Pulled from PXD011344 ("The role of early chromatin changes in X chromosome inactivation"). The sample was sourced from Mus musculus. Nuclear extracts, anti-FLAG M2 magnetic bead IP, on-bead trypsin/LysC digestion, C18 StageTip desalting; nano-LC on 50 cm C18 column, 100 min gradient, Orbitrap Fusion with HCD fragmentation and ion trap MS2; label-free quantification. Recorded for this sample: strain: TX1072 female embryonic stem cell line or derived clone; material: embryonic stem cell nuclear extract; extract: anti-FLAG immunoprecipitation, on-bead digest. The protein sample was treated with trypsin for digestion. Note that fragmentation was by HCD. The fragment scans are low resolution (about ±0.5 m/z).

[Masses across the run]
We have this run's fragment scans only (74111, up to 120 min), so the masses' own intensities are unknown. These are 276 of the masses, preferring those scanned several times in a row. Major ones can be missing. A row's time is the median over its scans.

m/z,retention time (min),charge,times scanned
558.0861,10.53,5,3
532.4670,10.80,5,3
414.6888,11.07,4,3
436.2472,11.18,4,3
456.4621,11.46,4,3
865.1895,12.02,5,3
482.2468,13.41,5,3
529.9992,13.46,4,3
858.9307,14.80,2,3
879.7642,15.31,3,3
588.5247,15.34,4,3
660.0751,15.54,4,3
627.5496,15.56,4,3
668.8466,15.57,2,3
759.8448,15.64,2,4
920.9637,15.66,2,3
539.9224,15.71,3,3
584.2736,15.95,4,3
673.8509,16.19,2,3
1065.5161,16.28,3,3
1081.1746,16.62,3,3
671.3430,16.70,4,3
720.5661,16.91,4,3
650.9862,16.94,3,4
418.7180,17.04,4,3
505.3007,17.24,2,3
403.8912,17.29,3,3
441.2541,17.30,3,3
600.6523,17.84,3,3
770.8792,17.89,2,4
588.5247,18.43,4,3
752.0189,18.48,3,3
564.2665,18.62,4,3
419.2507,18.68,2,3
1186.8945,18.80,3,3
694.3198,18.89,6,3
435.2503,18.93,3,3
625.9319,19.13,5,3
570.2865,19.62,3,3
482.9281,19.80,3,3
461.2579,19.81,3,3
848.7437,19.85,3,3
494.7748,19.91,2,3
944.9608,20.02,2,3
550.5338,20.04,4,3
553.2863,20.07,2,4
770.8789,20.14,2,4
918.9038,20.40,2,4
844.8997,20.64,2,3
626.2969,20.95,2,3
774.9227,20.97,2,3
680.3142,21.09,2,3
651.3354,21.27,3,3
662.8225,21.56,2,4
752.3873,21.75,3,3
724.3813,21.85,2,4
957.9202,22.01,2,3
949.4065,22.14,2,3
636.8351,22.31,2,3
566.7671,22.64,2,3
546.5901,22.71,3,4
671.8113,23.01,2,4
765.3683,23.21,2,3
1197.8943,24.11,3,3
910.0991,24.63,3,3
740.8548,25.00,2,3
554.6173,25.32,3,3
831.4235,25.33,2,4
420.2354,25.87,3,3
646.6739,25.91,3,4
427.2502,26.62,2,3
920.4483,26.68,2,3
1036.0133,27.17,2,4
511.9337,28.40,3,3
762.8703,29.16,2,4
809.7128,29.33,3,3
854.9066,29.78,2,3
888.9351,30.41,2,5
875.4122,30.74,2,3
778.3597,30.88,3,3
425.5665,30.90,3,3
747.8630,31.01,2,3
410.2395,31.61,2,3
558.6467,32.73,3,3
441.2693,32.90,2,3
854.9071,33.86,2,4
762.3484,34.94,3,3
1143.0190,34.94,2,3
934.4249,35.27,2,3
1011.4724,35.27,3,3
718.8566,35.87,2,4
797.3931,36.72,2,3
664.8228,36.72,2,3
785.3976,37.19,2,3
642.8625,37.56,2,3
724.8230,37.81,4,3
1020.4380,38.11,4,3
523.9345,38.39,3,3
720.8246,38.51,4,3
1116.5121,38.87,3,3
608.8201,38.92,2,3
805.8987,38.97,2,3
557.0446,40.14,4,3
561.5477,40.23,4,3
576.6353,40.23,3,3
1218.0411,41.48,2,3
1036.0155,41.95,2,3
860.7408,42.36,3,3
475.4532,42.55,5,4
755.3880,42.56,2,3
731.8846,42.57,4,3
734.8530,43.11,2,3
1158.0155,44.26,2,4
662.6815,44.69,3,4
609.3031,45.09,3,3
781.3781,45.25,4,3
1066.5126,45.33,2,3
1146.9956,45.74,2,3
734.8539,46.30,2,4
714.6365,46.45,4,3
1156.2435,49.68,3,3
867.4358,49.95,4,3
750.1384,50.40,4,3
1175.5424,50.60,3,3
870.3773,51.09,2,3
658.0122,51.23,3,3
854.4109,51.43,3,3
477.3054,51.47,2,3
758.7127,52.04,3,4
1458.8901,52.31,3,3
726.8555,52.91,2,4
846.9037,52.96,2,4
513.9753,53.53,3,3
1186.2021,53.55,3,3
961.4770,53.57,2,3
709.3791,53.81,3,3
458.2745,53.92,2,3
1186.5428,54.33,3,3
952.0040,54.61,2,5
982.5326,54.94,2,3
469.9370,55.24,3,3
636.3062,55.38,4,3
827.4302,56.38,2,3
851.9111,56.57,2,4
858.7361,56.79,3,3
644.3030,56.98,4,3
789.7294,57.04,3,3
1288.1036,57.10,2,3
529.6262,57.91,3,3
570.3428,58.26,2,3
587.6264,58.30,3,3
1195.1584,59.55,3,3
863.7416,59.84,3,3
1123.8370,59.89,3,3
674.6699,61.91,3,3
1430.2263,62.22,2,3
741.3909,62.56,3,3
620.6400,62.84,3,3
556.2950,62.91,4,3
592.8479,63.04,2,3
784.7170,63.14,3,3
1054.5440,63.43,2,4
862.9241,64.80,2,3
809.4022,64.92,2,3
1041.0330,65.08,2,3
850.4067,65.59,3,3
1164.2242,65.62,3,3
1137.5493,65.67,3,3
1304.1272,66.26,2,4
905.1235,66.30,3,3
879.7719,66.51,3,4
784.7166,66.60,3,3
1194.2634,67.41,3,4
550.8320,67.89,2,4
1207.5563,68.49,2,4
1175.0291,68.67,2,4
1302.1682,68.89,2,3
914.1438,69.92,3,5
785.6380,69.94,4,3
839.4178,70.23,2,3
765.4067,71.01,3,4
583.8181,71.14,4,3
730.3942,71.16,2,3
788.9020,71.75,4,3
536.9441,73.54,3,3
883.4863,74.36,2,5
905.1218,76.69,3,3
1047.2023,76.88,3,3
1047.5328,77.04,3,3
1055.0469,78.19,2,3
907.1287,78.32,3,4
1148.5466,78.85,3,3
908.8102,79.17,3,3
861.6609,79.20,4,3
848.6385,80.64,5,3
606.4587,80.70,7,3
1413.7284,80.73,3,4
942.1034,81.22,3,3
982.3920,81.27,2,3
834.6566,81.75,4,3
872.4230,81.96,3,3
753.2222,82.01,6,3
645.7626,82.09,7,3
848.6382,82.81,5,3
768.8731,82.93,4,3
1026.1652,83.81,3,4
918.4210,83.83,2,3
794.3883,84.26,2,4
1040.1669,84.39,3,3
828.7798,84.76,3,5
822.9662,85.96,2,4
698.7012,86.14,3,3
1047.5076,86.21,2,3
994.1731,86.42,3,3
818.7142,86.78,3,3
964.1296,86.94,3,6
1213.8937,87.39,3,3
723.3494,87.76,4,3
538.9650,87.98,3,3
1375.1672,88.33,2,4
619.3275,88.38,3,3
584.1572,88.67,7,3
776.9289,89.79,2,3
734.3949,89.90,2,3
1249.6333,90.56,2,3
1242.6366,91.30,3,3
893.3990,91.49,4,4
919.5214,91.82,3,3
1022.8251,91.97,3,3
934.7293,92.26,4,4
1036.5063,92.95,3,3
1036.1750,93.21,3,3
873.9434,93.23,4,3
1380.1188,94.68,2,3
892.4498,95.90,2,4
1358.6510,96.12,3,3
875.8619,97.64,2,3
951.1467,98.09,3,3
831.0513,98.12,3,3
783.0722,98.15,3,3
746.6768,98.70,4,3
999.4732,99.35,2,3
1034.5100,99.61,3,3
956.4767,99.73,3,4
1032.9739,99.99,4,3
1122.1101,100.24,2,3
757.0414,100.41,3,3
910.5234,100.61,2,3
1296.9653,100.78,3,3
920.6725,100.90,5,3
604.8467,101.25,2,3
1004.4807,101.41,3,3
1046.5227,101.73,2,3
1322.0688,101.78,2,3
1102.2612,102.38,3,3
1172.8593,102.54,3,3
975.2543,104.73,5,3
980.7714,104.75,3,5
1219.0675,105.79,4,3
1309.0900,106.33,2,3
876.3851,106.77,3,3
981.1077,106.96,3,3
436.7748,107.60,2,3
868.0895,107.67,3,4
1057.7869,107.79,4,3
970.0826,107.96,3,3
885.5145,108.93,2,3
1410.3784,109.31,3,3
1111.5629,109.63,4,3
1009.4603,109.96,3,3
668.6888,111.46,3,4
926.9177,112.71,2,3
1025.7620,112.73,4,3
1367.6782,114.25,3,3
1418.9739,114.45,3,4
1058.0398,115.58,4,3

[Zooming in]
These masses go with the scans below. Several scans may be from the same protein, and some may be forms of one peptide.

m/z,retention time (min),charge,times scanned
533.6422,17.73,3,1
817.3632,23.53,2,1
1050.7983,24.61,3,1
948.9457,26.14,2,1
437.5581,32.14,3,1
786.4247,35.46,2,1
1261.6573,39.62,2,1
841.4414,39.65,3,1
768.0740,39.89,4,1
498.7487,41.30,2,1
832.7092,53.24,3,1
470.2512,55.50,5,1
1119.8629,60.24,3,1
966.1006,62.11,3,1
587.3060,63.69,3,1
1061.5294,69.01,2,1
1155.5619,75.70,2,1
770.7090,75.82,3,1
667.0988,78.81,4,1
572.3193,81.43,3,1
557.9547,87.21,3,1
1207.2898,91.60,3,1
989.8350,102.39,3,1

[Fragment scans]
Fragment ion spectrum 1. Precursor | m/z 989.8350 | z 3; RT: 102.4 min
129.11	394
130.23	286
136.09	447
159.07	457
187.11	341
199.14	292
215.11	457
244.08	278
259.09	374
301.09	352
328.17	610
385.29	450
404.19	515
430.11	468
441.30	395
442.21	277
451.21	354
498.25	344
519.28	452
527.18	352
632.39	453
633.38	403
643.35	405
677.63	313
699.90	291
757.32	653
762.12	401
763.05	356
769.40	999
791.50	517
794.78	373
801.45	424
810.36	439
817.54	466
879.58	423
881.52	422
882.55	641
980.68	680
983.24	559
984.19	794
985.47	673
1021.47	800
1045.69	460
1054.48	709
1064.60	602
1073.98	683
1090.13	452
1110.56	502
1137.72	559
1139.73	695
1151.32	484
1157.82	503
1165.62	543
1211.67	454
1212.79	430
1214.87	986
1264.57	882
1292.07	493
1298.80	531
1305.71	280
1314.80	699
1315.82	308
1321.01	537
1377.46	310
Sequences that fit:
1. TLLIVSHDQGFLDDVCTDIIHLDTQR (secure)
Protein: ATP-binding cassette sub-family F member 1 (Abcf1, Q6P542)
Fragment assignments: 187.11 (a_2), 215.11 (b_2), 328.17 (b_3), 404.19 (y_3), 441.30 (b_4), 519.28 (y_4), 632.39 (y_5), 769.40 (y_6), 810.36 (y_21³⁺), 882.55 (y_7), 984.19 (parent-H2O³⁺), 1064.60 (b_10), 1110.56 (y_9), 1211.67 (y_10 or b_11), 1214.87 (y_21²⁺), 1264.57 (y_22²⁺), 1314.80 (y_11), 1315.82 (y_11 M+1), 1321.01 (y_23²⁺), 1377.46 (y_24²⁺)

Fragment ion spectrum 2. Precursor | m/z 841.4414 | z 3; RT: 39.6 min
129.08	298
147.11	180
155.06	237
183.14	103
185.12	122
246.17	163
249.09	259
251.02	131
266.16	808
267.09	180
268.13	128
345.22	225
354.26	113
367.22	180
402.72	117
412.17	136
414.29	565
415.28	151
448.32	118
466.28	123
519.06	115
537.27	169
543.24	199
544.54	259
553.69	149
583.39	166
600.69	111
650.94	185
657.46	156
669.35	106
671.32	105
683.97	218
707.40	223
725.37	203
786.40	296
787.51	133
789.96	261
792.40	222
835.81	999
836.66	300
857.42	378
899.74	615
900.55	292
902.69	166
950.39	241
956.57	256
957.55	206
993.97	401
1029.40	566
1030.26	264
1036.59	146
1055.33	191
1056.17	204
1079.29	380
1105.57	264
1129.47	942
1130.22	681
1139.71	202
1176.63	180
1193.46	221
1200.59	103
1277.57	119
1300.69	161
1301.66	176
Sequences that fit:
1. HQTVASTPLTSVTDKVAENEPAVK (secure)
Protein: Anillin (Anln, Q8K298)
Fragment assignments: 129.08 (y_1-H2O), 147.11 (y_1), 246.17 (y_2), 249.09 (b_2-NH3), 266.16 (b_2), 367.22 (b_3), 414.29 (y_4), 415.28 (y_4 M+1), 448.32 (b_4-H2O), 466.28 (b_4), 519.06 (b_10²⁺), 537.27 (b_5), 543.24 (y_5), 650.94 (y_12²⁺), 657.46 (y_6), 707.40 (b_7-H2O), 725.37 (b_7), 786.40 (y_7), 787.51 (y_7 M+1), 835.81 (parent-H2O³⁺), 857.42 (y_8), 899.74 (y_17²⁺), 956.57 (y_9), 993.97 (y_19²⁺), 1029.40 (y_20²⁺), 1036.59 (b_10), 1055.33 (b_20²⁺), 1105.57 (b_11-H2O), 1129.47 (y_22²⁺), 1193.46 (y_23²⁺), 1300.69 (y_12)

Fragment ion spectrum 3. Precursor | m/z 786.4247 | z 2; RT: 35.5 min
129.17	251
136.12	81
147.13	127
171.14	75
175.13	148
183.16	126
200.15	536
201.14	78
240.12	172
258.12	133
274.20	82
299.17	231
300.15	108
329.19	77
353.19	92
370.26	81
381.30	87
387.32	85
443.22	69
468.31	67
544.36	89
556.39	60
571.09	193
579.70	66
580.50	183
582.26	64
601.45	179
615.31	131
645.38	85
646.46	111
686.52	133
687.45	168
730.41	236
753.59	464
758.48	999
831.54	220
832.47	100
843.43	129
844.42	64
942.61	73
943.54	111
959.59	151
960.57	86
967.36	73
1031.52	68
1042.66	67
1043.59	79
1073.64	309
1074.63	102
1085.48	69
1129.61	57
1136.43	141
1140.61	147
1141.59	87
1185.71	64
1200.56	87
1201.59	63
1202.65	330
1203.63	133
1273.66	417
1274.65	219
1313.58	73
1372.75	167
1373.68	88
Sequences that fit:
1. AQVAENQTETLIVR (secure)
Protein: Friend virus susceptibility 1 (Q3UT63)
Fragment assignments: 175.13 (y_1), 183.16 (b_2-NH3), 200.15 (b_2), 274.20 (y_2), 299.17 (b_3), 353.19 (b_4-NH3), 370.26 (b_4), 387.32 (y_3), 601.45 (y_5), 730.41 (y_6), 831.54 (y_7), 832.47 (y_7 M+1), 942.61 (y_8-NH3), 959.59 (y_8), 960.57 (y_8 M+1), 1073.64 (y_9), 1074.63 (y_9 M+1), 1202.65 (y_10), 1203.63 (y_10 M+1), 1273.66 (y_11), 1274.65 (y_11 M+1), 1372.75 (y_12), 1373.68 (y_12 M+1)

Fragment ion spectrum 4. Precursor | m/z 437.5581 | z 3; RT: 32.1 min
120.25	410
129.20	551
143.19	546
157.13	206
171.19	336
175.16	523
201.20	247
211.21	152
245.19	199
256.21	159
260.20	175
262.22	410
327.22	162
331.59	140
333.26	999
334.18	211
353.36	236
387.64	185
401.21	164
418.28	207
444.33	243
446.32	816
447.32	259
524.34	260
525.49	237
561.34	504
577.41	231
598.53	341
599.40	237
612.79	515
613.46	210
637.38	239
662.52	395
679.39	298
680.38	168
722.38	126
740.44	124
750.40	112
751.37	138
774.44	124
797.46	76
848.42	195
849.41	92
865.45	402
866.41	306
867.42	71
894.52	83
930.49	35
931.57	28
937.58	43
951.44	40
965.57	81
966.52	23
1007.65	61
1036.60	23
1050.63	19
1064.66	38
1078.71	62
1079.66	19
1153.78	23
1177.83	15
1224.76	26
Sequences that fit:
1. GGFRFNADLASR (secure)
Protein: Paternally-expressed gene 3 protein (Peg3, Q3URU2)
Fragment assignments: 120.25 (imm F), 157.13 (y_1-H2O), 175.16 (y_1), 245.19 (y_2-NH3), 262.22 (y_2), 333.26 (y_3), 401.21 (b_4-NH3), 418.28 (b_4), 446.32 (y_4), 561.34 (y_5), 679.39 (b_6), 680.38 (b_6 M+1), 750.40 (b_7), 848.42 (b_8-NH3), 849.41 (b_8-NH3 M+1), 865.45 (b_8)

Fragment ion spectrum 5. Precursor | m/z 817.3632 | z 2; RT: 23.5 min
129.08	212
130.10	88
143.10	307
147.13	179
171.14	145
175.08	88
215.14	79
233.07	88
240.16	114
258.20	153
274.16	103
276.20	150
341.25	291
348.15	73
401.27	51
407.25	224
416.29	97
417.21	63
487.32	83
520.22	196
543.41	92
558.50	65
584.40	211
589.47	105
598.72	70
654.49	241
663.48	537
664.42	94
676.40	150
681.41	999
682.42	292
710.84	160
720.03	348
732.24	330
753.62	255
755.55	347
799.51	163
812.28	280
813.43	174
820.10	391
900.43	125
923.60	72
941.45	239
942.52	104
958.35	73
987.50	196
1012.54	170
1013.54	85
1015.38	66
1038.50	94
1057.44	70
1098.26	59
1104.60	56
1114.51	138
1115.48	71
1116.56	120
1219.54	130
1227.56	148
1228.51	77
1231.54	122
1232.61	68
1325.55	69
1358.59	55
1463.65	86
Sequences that fit:
1. GICEDESSHGVIMEK (secure)
Protein: Paternally-expressed gene 3 protein (Peg3, Q3URU2)
Fragment assignments: 129.08 (y_1-H2O), 143.10 (a_2), 147.13 (y_1), 171.14 (b_2), 258.20 (y_2-H2O), 274.16 (b_3), 276.20 (y_2), 407.25 (y_3), 520.22 (y_4), 676.40 (y_6), 732.24 (y_13²⁺), 813.43 (y_7), 900.43 (y_8), 958.35 (b_9), 987.50 (y_9), 1015.38 (b_10), 1114.51 (b_11), 1115.48 (b_11 M+1), 1116.56 (y_10), 1227.56 (b_12), 1228.51 (b_12 M+1), 1231.54 (y_11), 1232.61 (y_11 M+1), 1358.59 (b_13), 1463.65 (y_13)

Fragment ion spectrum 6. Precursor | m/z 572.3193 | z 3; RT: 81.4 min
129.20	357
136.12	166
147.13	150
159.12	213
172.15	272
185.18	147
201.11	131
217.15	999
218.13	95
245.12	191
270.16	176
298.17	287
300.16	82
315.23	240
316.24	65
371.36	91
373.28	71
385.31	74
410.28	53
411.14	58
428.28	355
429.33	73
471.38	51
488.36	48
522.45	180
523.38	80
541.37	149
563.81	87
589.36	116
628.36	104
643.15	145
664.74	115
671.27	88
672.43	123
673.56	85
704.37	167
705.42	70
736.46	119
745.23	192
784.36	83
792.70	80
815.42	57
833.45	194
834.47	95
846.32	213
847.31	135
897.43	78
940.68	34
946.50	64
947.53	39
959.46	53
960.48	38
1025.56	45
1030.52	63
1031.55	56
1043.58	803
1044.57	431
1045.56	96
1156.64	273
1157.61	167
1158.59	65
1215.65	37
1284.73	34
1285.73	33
Sequences that fit:
1. MLWKLPLEDTDIIK (secure)
Protein: Rho guanine nucleotide exchange factor 17 (Arhgef17, Q80U35)
Fragment assignments: 129.20 (y_1-H2O), 147.13 (y_1), 159.12 (imm W), 217.15 (a_2), 245.12 (b_2), 373.28 (y_3), 385.31 (b_6²⁺), 471.38 (y_4-NH3), 488.36 (y_4), 522.45 (y_9²⁺), 541.37 (b_4-H2O), 563.81 (b_9²⁺), 589.36 (y_5), 643.15 (y_11²⁺), 672.43 (b_5), 704.37 (y_6), 705.42 (y_6 M+1), 792.70 (y_13²⁺), 815.42 (y_7-H2O), 833.45 (y_7), 834.47 (y_7 M+1), 946.50 (y_8), 947.53 (y_8 M+1), 1025.56 (y_9-H2O), 1043.58 (y_9), 1044.57 (y_9 M+1), 1156.64 (y_10), 1157.61 (y_10 M+1), 1284.73 (y_11), 1285.73 (y_11 M+1)

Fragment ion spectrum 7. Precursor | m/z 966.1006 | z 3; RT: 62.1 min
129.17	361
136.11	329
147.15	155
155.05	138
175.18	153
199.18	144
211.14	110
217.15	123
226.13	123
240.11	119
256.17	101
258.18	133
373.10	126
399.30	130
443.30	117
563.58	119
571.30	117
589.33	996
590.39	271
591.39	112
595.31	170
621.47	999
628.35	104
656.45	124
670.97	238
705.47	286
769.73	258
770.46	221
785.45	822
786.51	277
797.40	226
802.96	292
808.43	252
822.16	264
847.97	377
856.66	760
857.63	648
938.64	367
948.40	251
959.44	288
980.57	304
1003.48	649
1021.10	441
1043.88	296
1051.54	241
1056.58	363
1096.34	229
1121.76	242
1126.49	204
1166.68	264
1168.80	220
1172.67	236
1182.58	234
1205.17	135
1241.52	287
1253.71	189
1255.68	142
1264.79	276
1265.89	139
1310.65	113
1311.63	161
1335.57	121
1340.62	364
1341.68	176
Sequences that fit:
1. RHWDSDLTDDVSESSYFAPVPTEDK (secure)
Protein: Anillin (Anln, Q8K298)
Fragment assignments: 129.17 (a_1 or y_1-H2O), 136.11 (imm Y), 147.15 (y_1), 399.30 (b_6²⁺), 571.30 (y_5-H2O), 589.33 (y_5), 590.39 (y_5 M+1), 595.31 (b_4), 621.47 (b_10²⁺), 670.97 (y_12²⁺ or b_11²⁺), 705.47 (b_12-H2O²⁺), 785.45 (y_7), 786.51 (y_7 M+1), 797.40 (b_6), 856.66 (y_8), 938.64 (b_16-H2O²⁺), 1003.48 (y_9), 1021.10 (b_17²⁺), 1056.58 (b_18²⁺), 1126.49 (b_9), 1166.68 (y_10), 1241.52 (b_10), 1253.71 (y_11 or b_22²⁺), 1340.62 (y_12 or b_11)

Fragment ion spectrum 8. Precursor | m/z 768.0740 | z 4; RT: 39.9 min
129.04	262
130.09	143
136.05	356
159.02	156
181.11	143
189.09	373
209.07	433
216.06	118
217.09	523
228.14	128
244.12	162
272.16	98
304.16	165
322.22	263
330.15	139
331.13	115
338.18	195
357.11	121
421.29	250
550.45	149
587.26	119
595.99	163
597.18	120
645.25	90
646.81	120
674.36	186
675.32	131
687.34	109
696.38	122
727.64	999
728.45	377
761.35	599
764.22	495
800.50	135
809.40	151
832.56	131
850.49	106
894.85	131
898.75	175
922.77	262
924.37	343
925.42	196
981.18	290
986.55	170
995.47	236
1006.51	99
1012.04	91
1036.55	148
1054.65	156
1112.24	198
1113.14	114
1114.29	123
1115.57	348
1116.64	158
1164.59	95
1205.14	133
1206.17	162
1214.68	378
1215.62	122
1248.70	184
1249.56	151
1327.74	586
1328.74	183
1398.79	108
Sequences that fit:
1. SELNESGEDFGEVHENWNAYSSSEHSK picked at isotope +1 (uncertain)
2. SELN(deam)ESGEDFGEVHENWNAYSSSEHSK (outside chance)
Protein: H/ACA ribonucleoprotein complex non-core subunit NAF1 (Naf1, Q3UMQ8), if the peptide is right
Fragment assignments for the first candidate: 129.04 (y_1-H2O), 136.05 (imm Y), 159.02 (imm W), 189.09 (a_2), 217.09 (b_2), 330.15 (b_3), 587.26 (y_5), 674.36 (y_6), 761.35 (y_7), 924.37 (y_8), 925.42 (y_8 M+1), 981.18 (y_17²⁺), 995.47 (y_9), 1054.65 (y_18²⁺), 1112.24 (y_19²⁺), 1205.14 (y_21²⁺), 1248.70 (y_22²⁺)

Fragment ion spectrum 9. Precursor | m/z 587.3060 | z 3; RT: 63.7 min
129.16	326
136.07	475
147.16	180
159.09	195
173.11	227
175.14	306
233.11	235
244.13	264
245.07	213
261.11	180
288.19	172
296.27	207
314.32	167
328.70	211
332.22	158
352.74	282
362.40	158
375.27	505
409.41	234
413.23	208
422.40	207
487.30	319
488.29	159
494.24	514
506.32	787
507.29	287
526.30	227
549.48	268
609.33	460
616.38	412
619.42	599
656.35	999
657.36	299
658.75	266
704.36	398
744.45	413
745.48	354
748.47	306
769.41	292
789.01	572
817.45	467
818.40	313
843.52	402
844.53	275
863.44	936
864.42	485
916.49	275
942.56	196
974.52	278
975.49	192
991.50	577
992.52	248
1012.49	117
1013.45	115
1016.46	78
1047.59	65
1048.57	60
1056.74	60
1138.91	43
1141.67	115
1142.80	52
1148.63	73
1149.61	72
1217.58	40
Sequences that fit:
1. KNAVNELQDELMSIR (secure)
Protein: Ecotropic viral integration site 5 protein (Evi5, P97366)
Fragment assignments: 175.14 (y_1), 288.19 (y_2), 296.27 (b_3-H2O), 314.32 (b_3), 328.70 (b_6²⁺), 375.27 (y_3), 413.23 (b_4), 506.32 (y_4), 507.29 (y_4 M+1), 619.42 (y_5), 656.35 (b_6), 657.36 (b_6 M+1), 748.47 (y_6), 769.41 (b_7), 863.44 (y_7), 864.42 (y_7 M+1), 974.52 (y_8-NH3), 975.49 (y_8-NH3 M+1), 991.50 (y_8), 992.52 (y_8 M+1), 1012.49 (b_9), 1141.67 (b_10), 1142.80 (b_10 M+1)

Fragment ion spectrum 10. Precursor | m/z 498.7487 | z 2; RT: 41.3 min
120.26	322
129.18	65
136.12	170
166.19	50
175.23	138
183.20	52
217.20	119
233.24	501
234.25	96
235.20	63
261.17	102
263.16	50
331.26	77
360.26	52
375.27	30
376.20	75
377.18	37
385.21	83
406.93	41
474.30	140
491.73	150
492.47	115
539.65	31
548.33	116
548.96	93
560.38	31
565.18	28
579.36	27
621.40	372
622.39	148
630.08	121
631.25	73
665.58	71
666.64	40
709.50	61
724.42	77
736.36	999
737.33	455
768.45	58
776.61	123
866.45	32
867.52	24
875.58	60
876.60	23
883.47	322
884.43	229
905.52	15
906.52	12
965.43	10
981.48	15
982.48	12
Sequences that fit:
1. LFDFNNAR (secure)
Protein: Paternally-expressed gene 3 protein (Peg3, Q3URU2)
Fragment assignments: 120.26 (imm F), 175.23 (y_1), 233.24 (a_2), 261.17 (b_2), 360.26 (y_3), 376.20 (b_3), 474.30 (y_4), 621.40 (y_5), 622.39 (y_5 M+1), 736.36 (y_6), 737.33 (y_6 M+1), 866.45 (y_7-NH3), 883.47 (y_7), 884.43 (y_7 M+1)

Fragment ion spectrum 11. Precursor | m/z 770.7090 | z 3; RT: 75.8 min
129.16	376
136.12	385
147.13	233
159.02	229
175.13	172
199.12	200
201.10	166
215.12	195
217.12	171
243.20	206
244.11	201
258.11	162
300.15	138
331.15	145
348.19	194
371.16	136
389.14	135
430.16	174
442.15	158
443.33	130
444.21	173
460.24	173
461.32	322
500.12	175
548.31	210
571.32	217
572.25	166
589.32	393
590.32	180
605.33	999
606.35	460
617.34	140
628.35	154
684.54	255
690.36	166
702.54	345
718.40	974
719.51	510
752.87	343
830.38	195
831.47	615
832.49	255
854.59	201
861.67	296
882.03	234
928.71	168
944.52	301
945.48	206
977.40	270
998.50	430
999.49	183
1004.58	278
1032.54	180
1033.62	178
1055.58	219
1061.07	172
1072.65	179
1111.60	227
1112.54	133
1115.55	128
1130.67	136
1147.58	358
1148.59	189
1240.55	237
Sequences that fit:
1. AATSEEPSGFSVDSNLLGSLNSK (secure)
Protein: Rho guanine nucleotide exchange factor 17 (Arhgef17, Q80U35)
Fragment assignments: 129.16 (y_1-H2O), 147.13 (y_1), 217.12 (y_2-NH3), 331.15 (b_4), 348.19 (y_3), 442.15 (b_5-H2O), 444.21 (y_4-NH3), 460.24 (b_5), 461.32 (y_4), 548.31 (y_5), 571.32 (b_6-H2O), 589.32 (b_6), 590.32 (b_6 M+1), 605.33 (y_6), 606.35 (y_6 M+1), 718.40 (y_7), 719.51 (y_7 M+1), 830.38 (b_9), 831.47 (y_8), 832.49 (y_8 M+1), 861.67 (y_17²⁺), 882.03 (b_18²⁺), 945.48 (y_9), 977.40 (b_10), 1032.54 (y_10), 1147.58 (y_11), 1148.59 (y_11 M+1)

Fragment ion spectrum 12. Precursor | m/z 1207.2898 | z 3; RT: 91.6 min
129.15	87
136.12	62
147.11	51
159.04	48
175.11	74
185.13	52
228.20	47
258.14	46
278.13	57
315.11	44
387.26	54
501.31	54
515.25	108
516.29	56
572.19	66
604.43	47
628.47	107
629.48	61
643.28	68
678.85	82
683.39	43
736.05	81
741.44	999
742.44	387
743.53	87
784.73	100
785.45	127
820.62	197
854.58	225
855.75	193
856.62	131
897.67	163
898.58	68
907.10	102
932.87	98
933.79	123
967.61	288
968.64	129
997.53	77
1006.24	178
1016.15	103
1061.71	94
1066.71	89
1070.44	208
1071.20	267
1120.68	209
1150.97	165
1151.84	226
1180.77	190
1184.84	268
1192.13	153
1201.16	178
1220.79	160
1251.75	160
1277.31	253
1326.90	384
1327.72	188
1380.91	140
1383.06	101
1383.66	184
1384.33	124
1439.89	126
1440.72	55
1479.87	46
Sequences that fit:
1. MVFHPEREGGSEIVAATAQEVEANVLIPQEVLR picked at isotope +1 (uncertain)
2. MVFHPEREGGSEIVAATAQ(deam)EVEANVLIPQEVLR (outside chance)
Protein: Paternally-expressed gene 3 protein (Peg3, Q3URU2), if the peptide is right
Fragment assignments for the first candidate: 175.11 (y_1), 258.14 (b_4²⁺), 387.26 (y_3), 515.25 (b_4), 628.47 (b_18³⁺), 678.85 (b_12²⁺), 741.44 (b_6 or y_6), 820.62 (b_15²⁺), 854.58 (y_7), 897.67 (b_17-H2O²⁺ or b_7), 967.61 (y_8), 968.64 (y_8 M+1), 1006.24 (b_19²⁺), 1061.71 (b_20-H2O²⁺), 1066.71 (y_9), 1070.44 (b_20²⁺), 1180.77 (y_10), 1184.84 (b_22²⁺), 1201.16 (parent-H2O³⁺), 1251.75 (y_11), 1277.31 (b_24²⁺), 1326.90 (b_25²⁺), 1380.91 (y_12), 1383.66 (b_26²⁺), 1439.89 (y_27²⁺ or b_27²⁺), 1479.87 (y_13)

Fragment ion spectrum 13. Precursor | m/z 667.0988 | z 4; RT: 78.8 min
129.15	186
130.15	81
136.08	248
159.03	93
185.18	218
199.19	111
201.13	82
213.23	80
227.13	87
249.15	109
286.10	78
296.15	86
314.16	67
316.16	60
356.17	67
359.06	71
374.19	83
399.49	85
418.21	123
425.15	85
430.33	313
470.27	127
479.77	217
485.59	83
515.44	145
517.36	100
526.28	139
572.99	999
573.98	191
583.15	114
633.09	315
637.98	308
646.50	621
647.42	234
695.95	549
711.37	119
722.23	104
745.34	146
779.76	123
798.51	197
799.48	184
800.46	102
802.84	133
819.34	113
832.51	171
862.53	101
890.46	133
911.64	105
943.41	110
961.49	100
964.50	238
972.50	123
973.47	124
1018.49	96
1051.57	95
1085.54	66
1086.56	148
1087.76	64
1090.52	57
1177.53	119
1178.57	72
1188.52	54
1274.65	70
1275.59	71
Sequences that fit:
1. RAYLFAHVADFVPSEESDLVGTLK picked at isotope +1 (secure)
Protein: Pre-rRNA-processing protein TSR1 homolog (Tsr1, Q5SWD9)
Fragment assignments: 129.15 (a_1 or y_1-H2O), 136.08 (imm Y), 316.16 (y_6²⁺), 374.19 (b_3-NH3), 418.21 (y_4), 430.33 (b_7²⁺), 479.77 (b_8²⁺), 515.44 (b_9²⁺), 517.36 (y_5), 572.99 (b_10²⁺), 637.98 (y_12²⁺), 646.50 (b_11²⁺), 695.95 (b_12²⁺), 722.23 (b_6), 745.34 (y_7), 832.51 (y_8), 943.41 (y_9-H2O), 961.49 (y_9), 1090.52 (y_10), 1177.53 (y_11), 1178.57 (y_11 M+1)

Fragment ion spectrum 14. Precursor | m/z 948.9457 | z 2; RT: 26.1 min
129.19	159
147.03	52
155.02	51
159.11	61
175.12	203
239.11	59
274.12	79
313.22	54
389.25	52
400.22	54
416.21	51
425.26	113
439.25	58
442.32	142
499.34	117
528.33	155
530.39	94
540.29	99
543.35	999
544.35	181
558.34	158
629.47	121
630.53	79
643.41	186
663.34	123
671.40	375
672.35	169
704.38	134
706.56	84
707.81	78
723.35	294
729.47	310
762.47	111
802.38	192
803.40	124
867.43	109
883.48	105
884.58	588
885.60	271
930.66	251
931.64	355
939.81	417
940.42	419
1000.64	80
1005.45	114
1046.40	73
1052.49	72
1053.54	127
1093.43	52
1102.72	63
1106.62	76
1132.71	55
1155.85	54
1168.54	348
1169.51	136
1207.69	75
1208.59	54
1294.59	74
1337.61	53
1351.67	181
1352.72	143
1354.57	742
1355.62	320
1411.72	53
Sequences that fit:
1. WSGGPGPREEDADTPGLR (secure)
Protein: Rho guanine nucleotide exchange factor 17 (Arhgef17, Q80U35)
Fragment assignments: 175.12 (y_1), 274.12 (b_2), 313.22 (b_3-H2O), 425.26 (y_4-NH3), 442.32 (y_4), 543.35 (y_5), 544.35 (y_5 M+1), 729.47 (y_7), 940.42 (parent-H2O²⁺), 1053.54 (b_10), 1168.54 (b_11), 1169.51 (b_11 M+1), 1354.57 (b_13)

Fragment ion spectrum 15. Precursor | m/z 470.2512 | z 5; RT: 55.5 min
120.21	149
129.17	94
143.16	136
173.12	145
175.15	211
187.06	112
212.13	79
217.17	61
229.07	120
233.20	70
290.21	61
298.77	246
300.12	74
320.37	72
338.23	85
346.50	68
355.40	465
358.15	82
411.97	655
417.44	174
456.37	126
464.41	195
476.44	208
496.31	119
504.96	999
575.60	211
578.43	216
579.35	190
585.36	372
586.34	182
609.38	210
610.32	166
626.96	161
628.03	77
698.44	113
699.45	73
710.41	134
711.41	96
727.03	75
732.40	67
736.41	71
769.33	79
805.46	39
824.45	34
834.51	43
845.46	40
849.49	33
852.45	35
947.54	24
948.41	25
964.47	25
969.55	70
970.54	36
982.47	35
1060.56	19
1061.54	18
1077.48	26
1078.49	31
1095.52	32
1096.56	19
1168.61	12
Sequences that fit:
1. NNETSVIHSLPFGELLAGHRR (secure)
Protein: Paternally-expressed gene 3 protein (Peg3, Q3URU2)
Fragment assignments: 120.21 (imm F), 175.15 (y_1), 212.13 (b_2-NH3), 229.07 (b_2), 298.77 (y_5²⁺), 355.40 (y_6²⁺), 358.15 (b_3), 411.97 (y_7²⁺), 456.37 (y_12³⁺), 476.44 (y_8²⁺), 504.96 (y_9²⁺), 578.43 (y_10²⁺), 626.96 (y_11²⁺), 727.03 (y_13²⁺), 805.46 (y_7-NH3), 964.47 (b_9-H2O), 982.47 (b_9), 1077.48 (b_10-H2O), 1095.52 (b_10), 1096.56 (b_10 M+1)

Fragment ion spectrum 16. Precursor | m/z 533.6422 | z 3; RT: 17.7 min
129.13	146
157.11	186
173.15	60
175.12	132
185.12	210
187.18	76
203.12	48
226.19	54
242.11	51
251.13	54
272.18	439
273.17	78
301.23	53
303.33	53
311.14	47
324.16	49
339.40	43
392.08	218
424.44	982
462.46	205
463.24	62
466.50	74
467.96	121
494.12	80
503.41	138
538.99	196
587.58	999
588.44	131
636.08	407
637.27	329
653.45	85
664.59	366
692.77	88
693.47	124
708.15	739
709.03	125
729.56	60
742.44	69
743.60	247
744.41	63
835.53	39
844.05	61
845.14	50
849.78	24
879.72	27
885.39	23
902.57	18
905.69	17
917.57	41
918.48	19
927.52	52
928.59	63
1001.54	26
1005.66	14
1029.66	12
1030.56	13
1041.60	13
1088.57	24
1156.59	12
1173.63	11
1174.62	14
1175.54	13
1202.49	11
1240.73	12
Sequences that fit:
1. LASGPPAAPAQPRPLR (secure)
Protein: Rho guanine nucleotide exchange factor 17 (Arhgef17, Q80U35)
Fragment assignments: 157.11 (a_2 or y_1-H2O), 175.12 (y_1), 185.12 (b_2), 272.18 (b_3), 301.23 (a_4), 311.14 (b_4-H2O), 324.16 (b_8-H2O²⁺), 392.08 (y_11³⁺), 424.44 (y_12³⁺), 467.96 (y_8²⁺), 503.41 (y_9²⁺), 538.99 (y_10²⁺), 587.58 (y_11²⁺), 636.08 (y_12²⁺), 664.59 (y_13²⁺), 708.15 (y_14²⁺), 743.60 (y_15²⁺), 917.57 (y_8-NH3), 918.48 (y_8-NH3 M+1), 1005.66 (y_9), 1173.63 (y_11)

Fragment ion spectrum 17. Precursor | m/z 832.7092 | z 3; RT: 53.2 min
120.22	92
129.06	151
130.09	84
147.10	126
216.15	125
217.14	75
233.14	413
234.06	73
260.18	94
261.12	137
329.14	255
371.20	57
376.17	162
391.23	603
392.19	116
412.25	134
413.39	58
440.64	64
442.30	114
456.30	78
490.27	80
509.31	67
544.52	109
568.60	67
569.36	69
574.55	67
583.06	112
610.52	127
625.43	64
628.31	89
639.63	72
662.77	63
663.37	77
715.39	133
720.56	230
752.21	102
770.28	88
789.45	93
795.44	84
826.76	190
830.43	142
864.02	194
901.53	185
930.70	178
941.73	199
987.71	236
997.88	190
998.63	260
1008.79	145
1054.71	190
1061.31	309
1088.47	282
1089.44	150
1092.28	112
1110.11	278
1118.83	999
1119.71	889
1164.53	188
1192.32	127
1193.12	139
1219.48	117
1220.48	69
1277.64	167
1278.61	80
Sequences that fit:
1. LFDFNNARDALMGNSDSSEHQK (secure)
Protein: Paternally-expressed gene 3 protein (Peg3, Q3URU2)
Fragment assignments: 120.22 (imm F), 147.10 (y_1), 233.14 (a_2), 261.12 (b_2), 376.17 (b_3), 412.25 (y_3), 610.52 (y_11²⁺), 628.31 (y_5), 639.63 (b_11²⁺), 715.39 (y_6), 826.76 (parent-H2O³⁺), 830.43 (y_7), 930.70 (y_17²⁺), 987.71 (y_18²⁺), 1061.31 (y_19²⁺), 1088.47 (y_10), 1089.44 (y_10 M+1), 1118.83 (y_20²⁺), 1164.53 (b_10), 1192.32 (y_21²⁺), 1219.48 (y_11), 1220.48 (y_11 M+1), 1277.64 (b_11), 1278.61 (b_11 M+1)

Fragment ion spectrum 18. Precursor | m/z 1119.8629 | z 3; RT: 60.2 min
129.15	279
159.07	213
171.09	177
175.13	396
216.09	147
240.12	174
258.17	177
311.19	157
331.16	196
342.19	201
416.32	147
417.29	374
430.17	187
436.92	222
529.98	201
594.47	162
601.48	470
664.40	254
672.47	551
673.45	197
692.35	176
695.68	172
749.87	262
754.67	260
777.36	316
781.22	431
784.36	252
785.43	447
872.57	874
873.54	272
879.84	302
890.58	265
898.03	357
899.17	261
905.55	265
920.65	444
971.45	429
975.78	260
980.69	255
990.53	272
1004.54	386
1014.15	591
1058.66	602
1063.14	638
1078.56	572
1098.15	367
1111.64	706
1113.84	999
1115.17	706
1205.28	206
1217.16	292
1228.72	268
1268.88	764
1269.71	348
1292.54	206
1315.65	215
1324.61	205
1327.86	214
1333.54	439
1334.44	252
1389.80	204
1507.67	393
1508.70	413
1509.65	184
Sequences that fit:
1. GLSASYLEPDRYDEEEEGEESVSLAAIKNR picked at isotope +1 (probable)
Protein: RNA polymerase-associated protein LEO1 (Leo1, Q5XJE5)
Fragment assignments: 171.09 (b_2), 175.13 (y_1), 240.12 (b_3-H2O), 258.17 (b_3), 311.19 (b_4-H2O), 416.32 (b_5), 417.29 (y_3), 436.92 (y_8²⁺), 529.98 (y_10²⁺), 594.47 (y_11²⁺), 601.48 (y_5), 664.40 (a_7), 672.47 (y_6), 673.45 (y_6 M+1), 692.35 (b_7), 785.43 (y_7), 872.57 (y_8), 873.54 (y_8 M+1), 971.45 (y_9), 1058.66 (y_10), 1063.14 (y_28³⁺), 1113.84 (parent-H2O³⁺), 1268.88 (y_22²⁺), 1333.54 (y_23²⁺), 1389.80 (y_24²⁺)

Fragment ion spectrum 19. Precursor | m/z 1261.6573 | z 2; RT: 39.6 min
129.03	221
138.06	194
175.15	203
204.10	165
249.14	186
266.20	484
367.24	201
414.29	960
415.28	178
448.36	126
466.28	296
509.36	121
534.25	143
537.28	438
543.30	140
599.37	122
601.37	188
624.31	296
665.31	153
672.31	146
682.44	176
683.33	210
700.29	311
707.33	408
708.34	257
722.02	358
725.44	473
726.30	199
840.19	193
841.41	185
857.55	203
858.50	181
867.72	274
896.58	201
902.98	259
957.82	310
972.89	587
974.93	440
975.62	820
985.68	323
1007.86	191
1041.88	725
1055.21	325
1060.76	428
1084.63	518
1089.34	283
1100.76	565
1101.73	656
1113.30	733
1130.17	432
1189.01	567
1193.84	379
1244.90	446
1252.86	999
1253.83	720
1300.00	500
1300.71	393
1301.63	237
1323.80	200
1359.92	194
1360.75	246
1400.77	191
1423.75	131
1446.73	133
Same neutral mass as scan 2, in a different charge state and at about the same time. Recurring here: scan 2's b_4, b_5, b_7, b_20²⁺, y_4, y_5, y_8 and y_12.
Sequences that fit:
1. HQTVASTPLTSVTDKVAENEPAVK (secure)
Protein: Anillin (Anln, Q8K298)
Fragment assignments: 249.14 (b_2-NH3), 266.20 (b_2), 367.24 (b_3), 414.29 (y_4), 415.28 (y_4 M+1), 448.36 (b_4-H2O), 466.28 (b_4), 509.36 (a_5), 537.28 (b_5), 543.30 (y_5), 624.31 (b_6), 700.29 (y_13²⁺), 707.33 (b_7-H2O), 725.44 (b_7), 726.30 (b_7 M+1), 857.55 (y_8), 1055.21 (b_20²⁺), 1084.63 (y_10), 1252.86 (parent-H2O²⁺), 1300.71 (y_12), 1301.63 (y_12 M+1), 1323.80 (b_13)

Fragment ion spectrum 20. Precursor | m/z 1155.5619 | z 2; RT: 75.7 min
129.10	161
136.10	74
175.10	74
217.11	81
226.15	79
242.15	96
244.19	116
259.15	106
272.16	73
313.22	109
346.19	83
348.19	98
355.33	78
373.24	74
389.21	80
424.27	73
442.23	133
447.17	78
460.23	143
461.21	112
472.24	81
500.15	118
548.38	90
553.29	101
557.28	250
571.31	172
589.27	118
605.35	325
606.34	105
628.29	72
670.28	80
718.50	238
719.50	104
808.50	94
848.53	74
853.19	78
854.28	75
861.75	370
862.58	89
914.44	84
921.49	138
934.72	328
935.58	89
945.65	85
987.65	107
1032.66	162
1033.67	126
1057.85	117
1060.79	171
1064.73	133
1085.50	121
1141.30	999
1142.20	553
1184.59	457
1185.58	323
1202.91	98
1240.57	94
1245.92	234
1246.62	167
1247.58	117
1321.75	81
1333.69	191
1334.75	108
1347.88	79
The same neutral mass as scan 11, at another charge and at about the same time. Recurring here: scan 11's b_6, y_3, y_5, y_6, y_7, y_9, y_10 and y_17²⁺.
Sequences that fit:
1. AATSEEPSGFSVDSNLLGSLNSK (secure)
Protein: Rho guanine nucleotide exchange factor 17 (Arhgef17, Q80U35)
Fragment assignments: 129.10 (y_1-H2O), 217.11 (y_2-NH3), 226.15 (b_3-H2O), 244.19 (b_3), 313.22 (b_4-H2O), 348.19 (y_3), 442.23 (b_5-H2O), 460.23 (b_5), 548.38 (y_5), 571.31 (b_6-H2O), 589.27 (b_6), 605.35 (y_6), 606.34 (y_6 M+1), 718.50 (y_7), 719.50 (y_7 M+1), 861.75 (y_17²⁺), 945.65 (y_9), 1032.66 (y_10), 1033.67 (y_10 M+1), 1246.62 (y_12), 1247.58 (y_12 M+1), 1333.69 (y_13), 1334.75 (y_13 M+1)

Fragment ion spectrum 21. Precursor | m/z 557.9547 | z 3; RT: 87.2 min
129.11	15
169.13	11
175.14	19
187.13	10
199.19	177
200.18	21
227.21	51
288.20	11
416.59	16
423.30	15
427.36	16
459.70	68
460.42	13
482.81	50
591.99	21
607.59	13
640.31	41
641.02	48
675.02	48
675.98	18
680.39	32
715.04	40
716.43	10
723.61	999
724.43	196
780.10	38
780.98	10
Sequences that fit:
1. (pyro)-QDNPKLDSM(ox)RSILR (favoured)
2. GAALFLQQGNSPQGQR (outside chance)
More than one peptide fits the precursor and some of the fragments.
Protein: Serine/threonine-protein phosphatase 4 regulatory subunit 3A (Ppp4r3a, Q6P2K6), if the peptide is right
Fragment assignments for the first candidate: 199.19 (a_2), 227.21 (b_2), 482.81 (y_12³⁺), 723.61 (y_12²⁺)

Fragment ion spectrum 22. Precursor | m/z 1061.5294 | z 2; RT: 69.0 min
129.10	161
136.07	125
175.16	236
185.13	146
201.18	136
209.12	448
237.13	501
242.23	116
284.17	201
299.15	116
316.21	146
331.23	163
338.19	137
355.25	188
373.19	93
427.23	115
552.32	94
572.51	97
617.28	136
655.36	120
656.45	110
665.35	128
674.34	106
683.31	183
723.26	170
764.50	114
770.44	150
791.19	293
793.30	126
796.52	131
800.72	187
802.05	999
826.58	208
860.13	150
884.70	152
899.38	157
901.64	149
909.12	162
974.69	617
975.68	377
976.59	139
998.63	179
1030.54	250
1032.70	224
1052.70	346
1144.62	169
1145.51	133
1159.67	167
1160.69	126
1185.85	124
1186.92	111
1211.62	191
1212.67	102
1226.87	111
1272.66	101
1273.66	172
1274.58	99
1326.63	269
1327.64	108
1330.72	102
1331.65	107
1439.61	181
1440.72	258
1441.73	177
Sequences that fit:
1. HVTMTLLDTEQSYVESLR (probable)
Protein: Rho guanine nucleotide exchange factor 17 (Arhgef17, Q80U35)
Fragment assignments: 136.07 (imm Y), 175.16 (y_1), 209.12 (a_2), 237.13 (b_2), 338.19 (b_3), 552.32 (b_5-H2O), 655.36 (a_6), 665.35 (b_6-H2O), 683.31 (b_6), 796.52 (b_7), 974.69 (b_17²⁺), 1052.70 (parent-H2O²⁺), 1211.62 (y_10), 1212.67 (y_10 M+1), 1326.63 (y_11), 1327.64 (y_11 M+1), 1439.61 (y_12)

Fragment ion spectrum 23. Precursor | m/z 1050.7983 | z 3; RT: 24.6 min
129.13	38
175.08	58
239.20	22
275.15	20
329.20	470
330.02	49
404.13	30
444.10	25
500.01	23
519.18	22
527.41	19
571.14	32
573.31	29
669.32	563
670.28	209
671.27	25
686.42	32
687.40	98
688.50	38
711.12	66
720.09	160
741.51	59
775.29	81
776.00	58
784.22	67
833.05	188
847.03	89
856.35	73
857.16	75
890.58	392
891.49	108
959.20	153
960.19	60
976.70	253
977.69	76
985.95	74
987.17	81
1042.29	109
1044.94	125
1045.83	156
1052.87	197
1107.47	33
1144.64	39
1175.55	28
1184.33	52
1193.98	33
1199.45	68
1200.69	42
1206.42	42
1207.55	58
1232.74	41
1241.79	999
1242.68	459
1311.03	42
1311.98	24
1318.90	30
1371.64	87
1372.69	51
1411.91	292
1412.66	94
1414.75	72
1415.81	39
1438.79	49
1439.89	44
Sequences that fit:
1. SGR(me2)GGSGVQSSRFEEDDGDVAMNDPQDGPR (favoured)
2. SGRGGSGVQSSR(me2)FEEDDGDVAMNDPQDGPR (outside chance)
The doubt is over which residue is modified.
Protein: Nuclear RNA export factor 1 (Nxf1, Q99JX7), if the peptide is right
Fragment assignments for the first candidate: 175.08 (y_1), 329.20 (y_3 or b_3), 444.10 (y_4), 669.32 (y_6), 670.28 (y_6 M+1), 775.29 (b_15²⁺), 784.22 (y_7), 833.05 (b_16²⁺), 890.58 (b_17²⁺), 976.70 (b_19²⁺), 1044.94 (parent-H2O³⁺), 1052.87 (b_21-H2O²⁺ or b_21-NH3²⁺), 1144.64 (b_12), 1184.33 (b_23²⁺), 1199.45 (y_11), 1241.79 (b_24²⁺), 1311.03 (y_24²⁺), 1371.64 (y_13), 1372.69 (y_13 M+1), 1411.91 (y_27²⁺ or b_27²⁺)

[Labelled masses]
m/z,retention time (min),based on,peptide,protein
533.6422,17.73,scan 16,LASGPPAAPAQPRPLR,Arhgef17
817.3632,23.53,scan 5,GICEDESSHGVIMEK,Peg3
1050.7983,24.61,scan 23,SGR(me2)GGSGVQSSRFEEDDGDVAMNDPQDGPR (uncertain),"Nxf1, if the peptide is right"
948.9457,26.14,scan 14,WSGGPGPREEDADTPGLR,Arhgef17
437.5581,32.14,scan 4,GGFRFNADLASR,Peg3
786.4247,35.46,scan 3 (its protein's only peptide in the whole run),AQVAENQTETLIVR,Friend virus susceptibility 1 (Q3UT63) (rests on one peptide)
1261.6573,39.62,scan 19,HQTVASTPLTSVTDKVAENEPAVK,Anln
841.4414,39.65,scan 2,HQTVASTPLTSVTDKVAENEPAVK,Anln
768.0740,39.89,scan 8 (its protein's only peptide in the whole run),SELNESGEDFGEVHENWNAYSSSEHSK picked at isotope +1 (uncertain),"Naf1, if the peptide is right (rests on one peptide)"
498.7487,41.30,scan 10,LFDFNNAR,Peg3
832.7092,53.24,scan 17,LFDFNNARDALMGNSDSSEHQK,Peg3
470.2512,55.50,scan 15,NNETSVIHSLPFGELLAGHRR,Peg3
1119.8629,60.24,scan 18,GLSASYLEPDRYDEEEEGEESVSLAAIKNR picked at isotope +1,Leo1
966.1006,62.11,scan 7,RHWDSDLTDDVSESSYFAPVPTEDK,Anln
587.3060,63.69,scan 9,KNAVNELQDELMSIR,Evi5
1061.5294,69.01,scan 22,HVTMTLLDTEQSYVESLR,Arhgef17
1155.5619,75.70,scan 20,AATSEEPSGFSVDSNLLGSLNSK,Arhgef17
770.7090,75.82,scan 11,AATSEEPSGFSVDSNLLGSLNSK,Arhgef17
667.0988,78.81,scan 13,RAYLFAHVADFVPSEESDLVGTLK picked at isotope +1,Tsr1
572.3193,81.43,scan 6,MLWKLPLEDTDIIK,Arhgef17
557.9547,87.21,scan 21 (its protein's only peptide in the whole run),(pyro)-QDNPKLDSM(ox)RSILR (uncertain),"Ppp4r3a, if the peptide is right (rests on one peptide)"
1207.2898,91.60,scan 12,MVFHPEREGGSEIVAATAQEVEANVLIPQEVLR picked at isotope +1 (only a guess),"Peg3, if the peptide is right"
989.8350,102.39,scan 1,TLLIVSHDQGFLDDVCTDIIHLDTQR,Abcf1

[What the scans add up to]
- Scans 2, 7 and 19: 2 peptides of Anillin (Anln, Q8K298). These scans cover residues 153-177 and 472-495 of its 1121 residues.
- Scans 4, 5, 10, 15 and 17: 5 peptides of Paternally-expressed gene 3 protein (Peg3, Q3URU2). These scans cover residues 179-193, 249-260, 576-597 and 826-846 of its 1571 residues. Scan 12 may belong here too.
- Scans 6, 11, 14, 16, 20 and 22: 5 peptides of Rho guanine nucleotide exchange factor 17 (Arhgef17, Q80U35). These scans cover residues 22-39, 61-76, 737-759, 1062-1079 and 1342-1355 of its 2057 residues.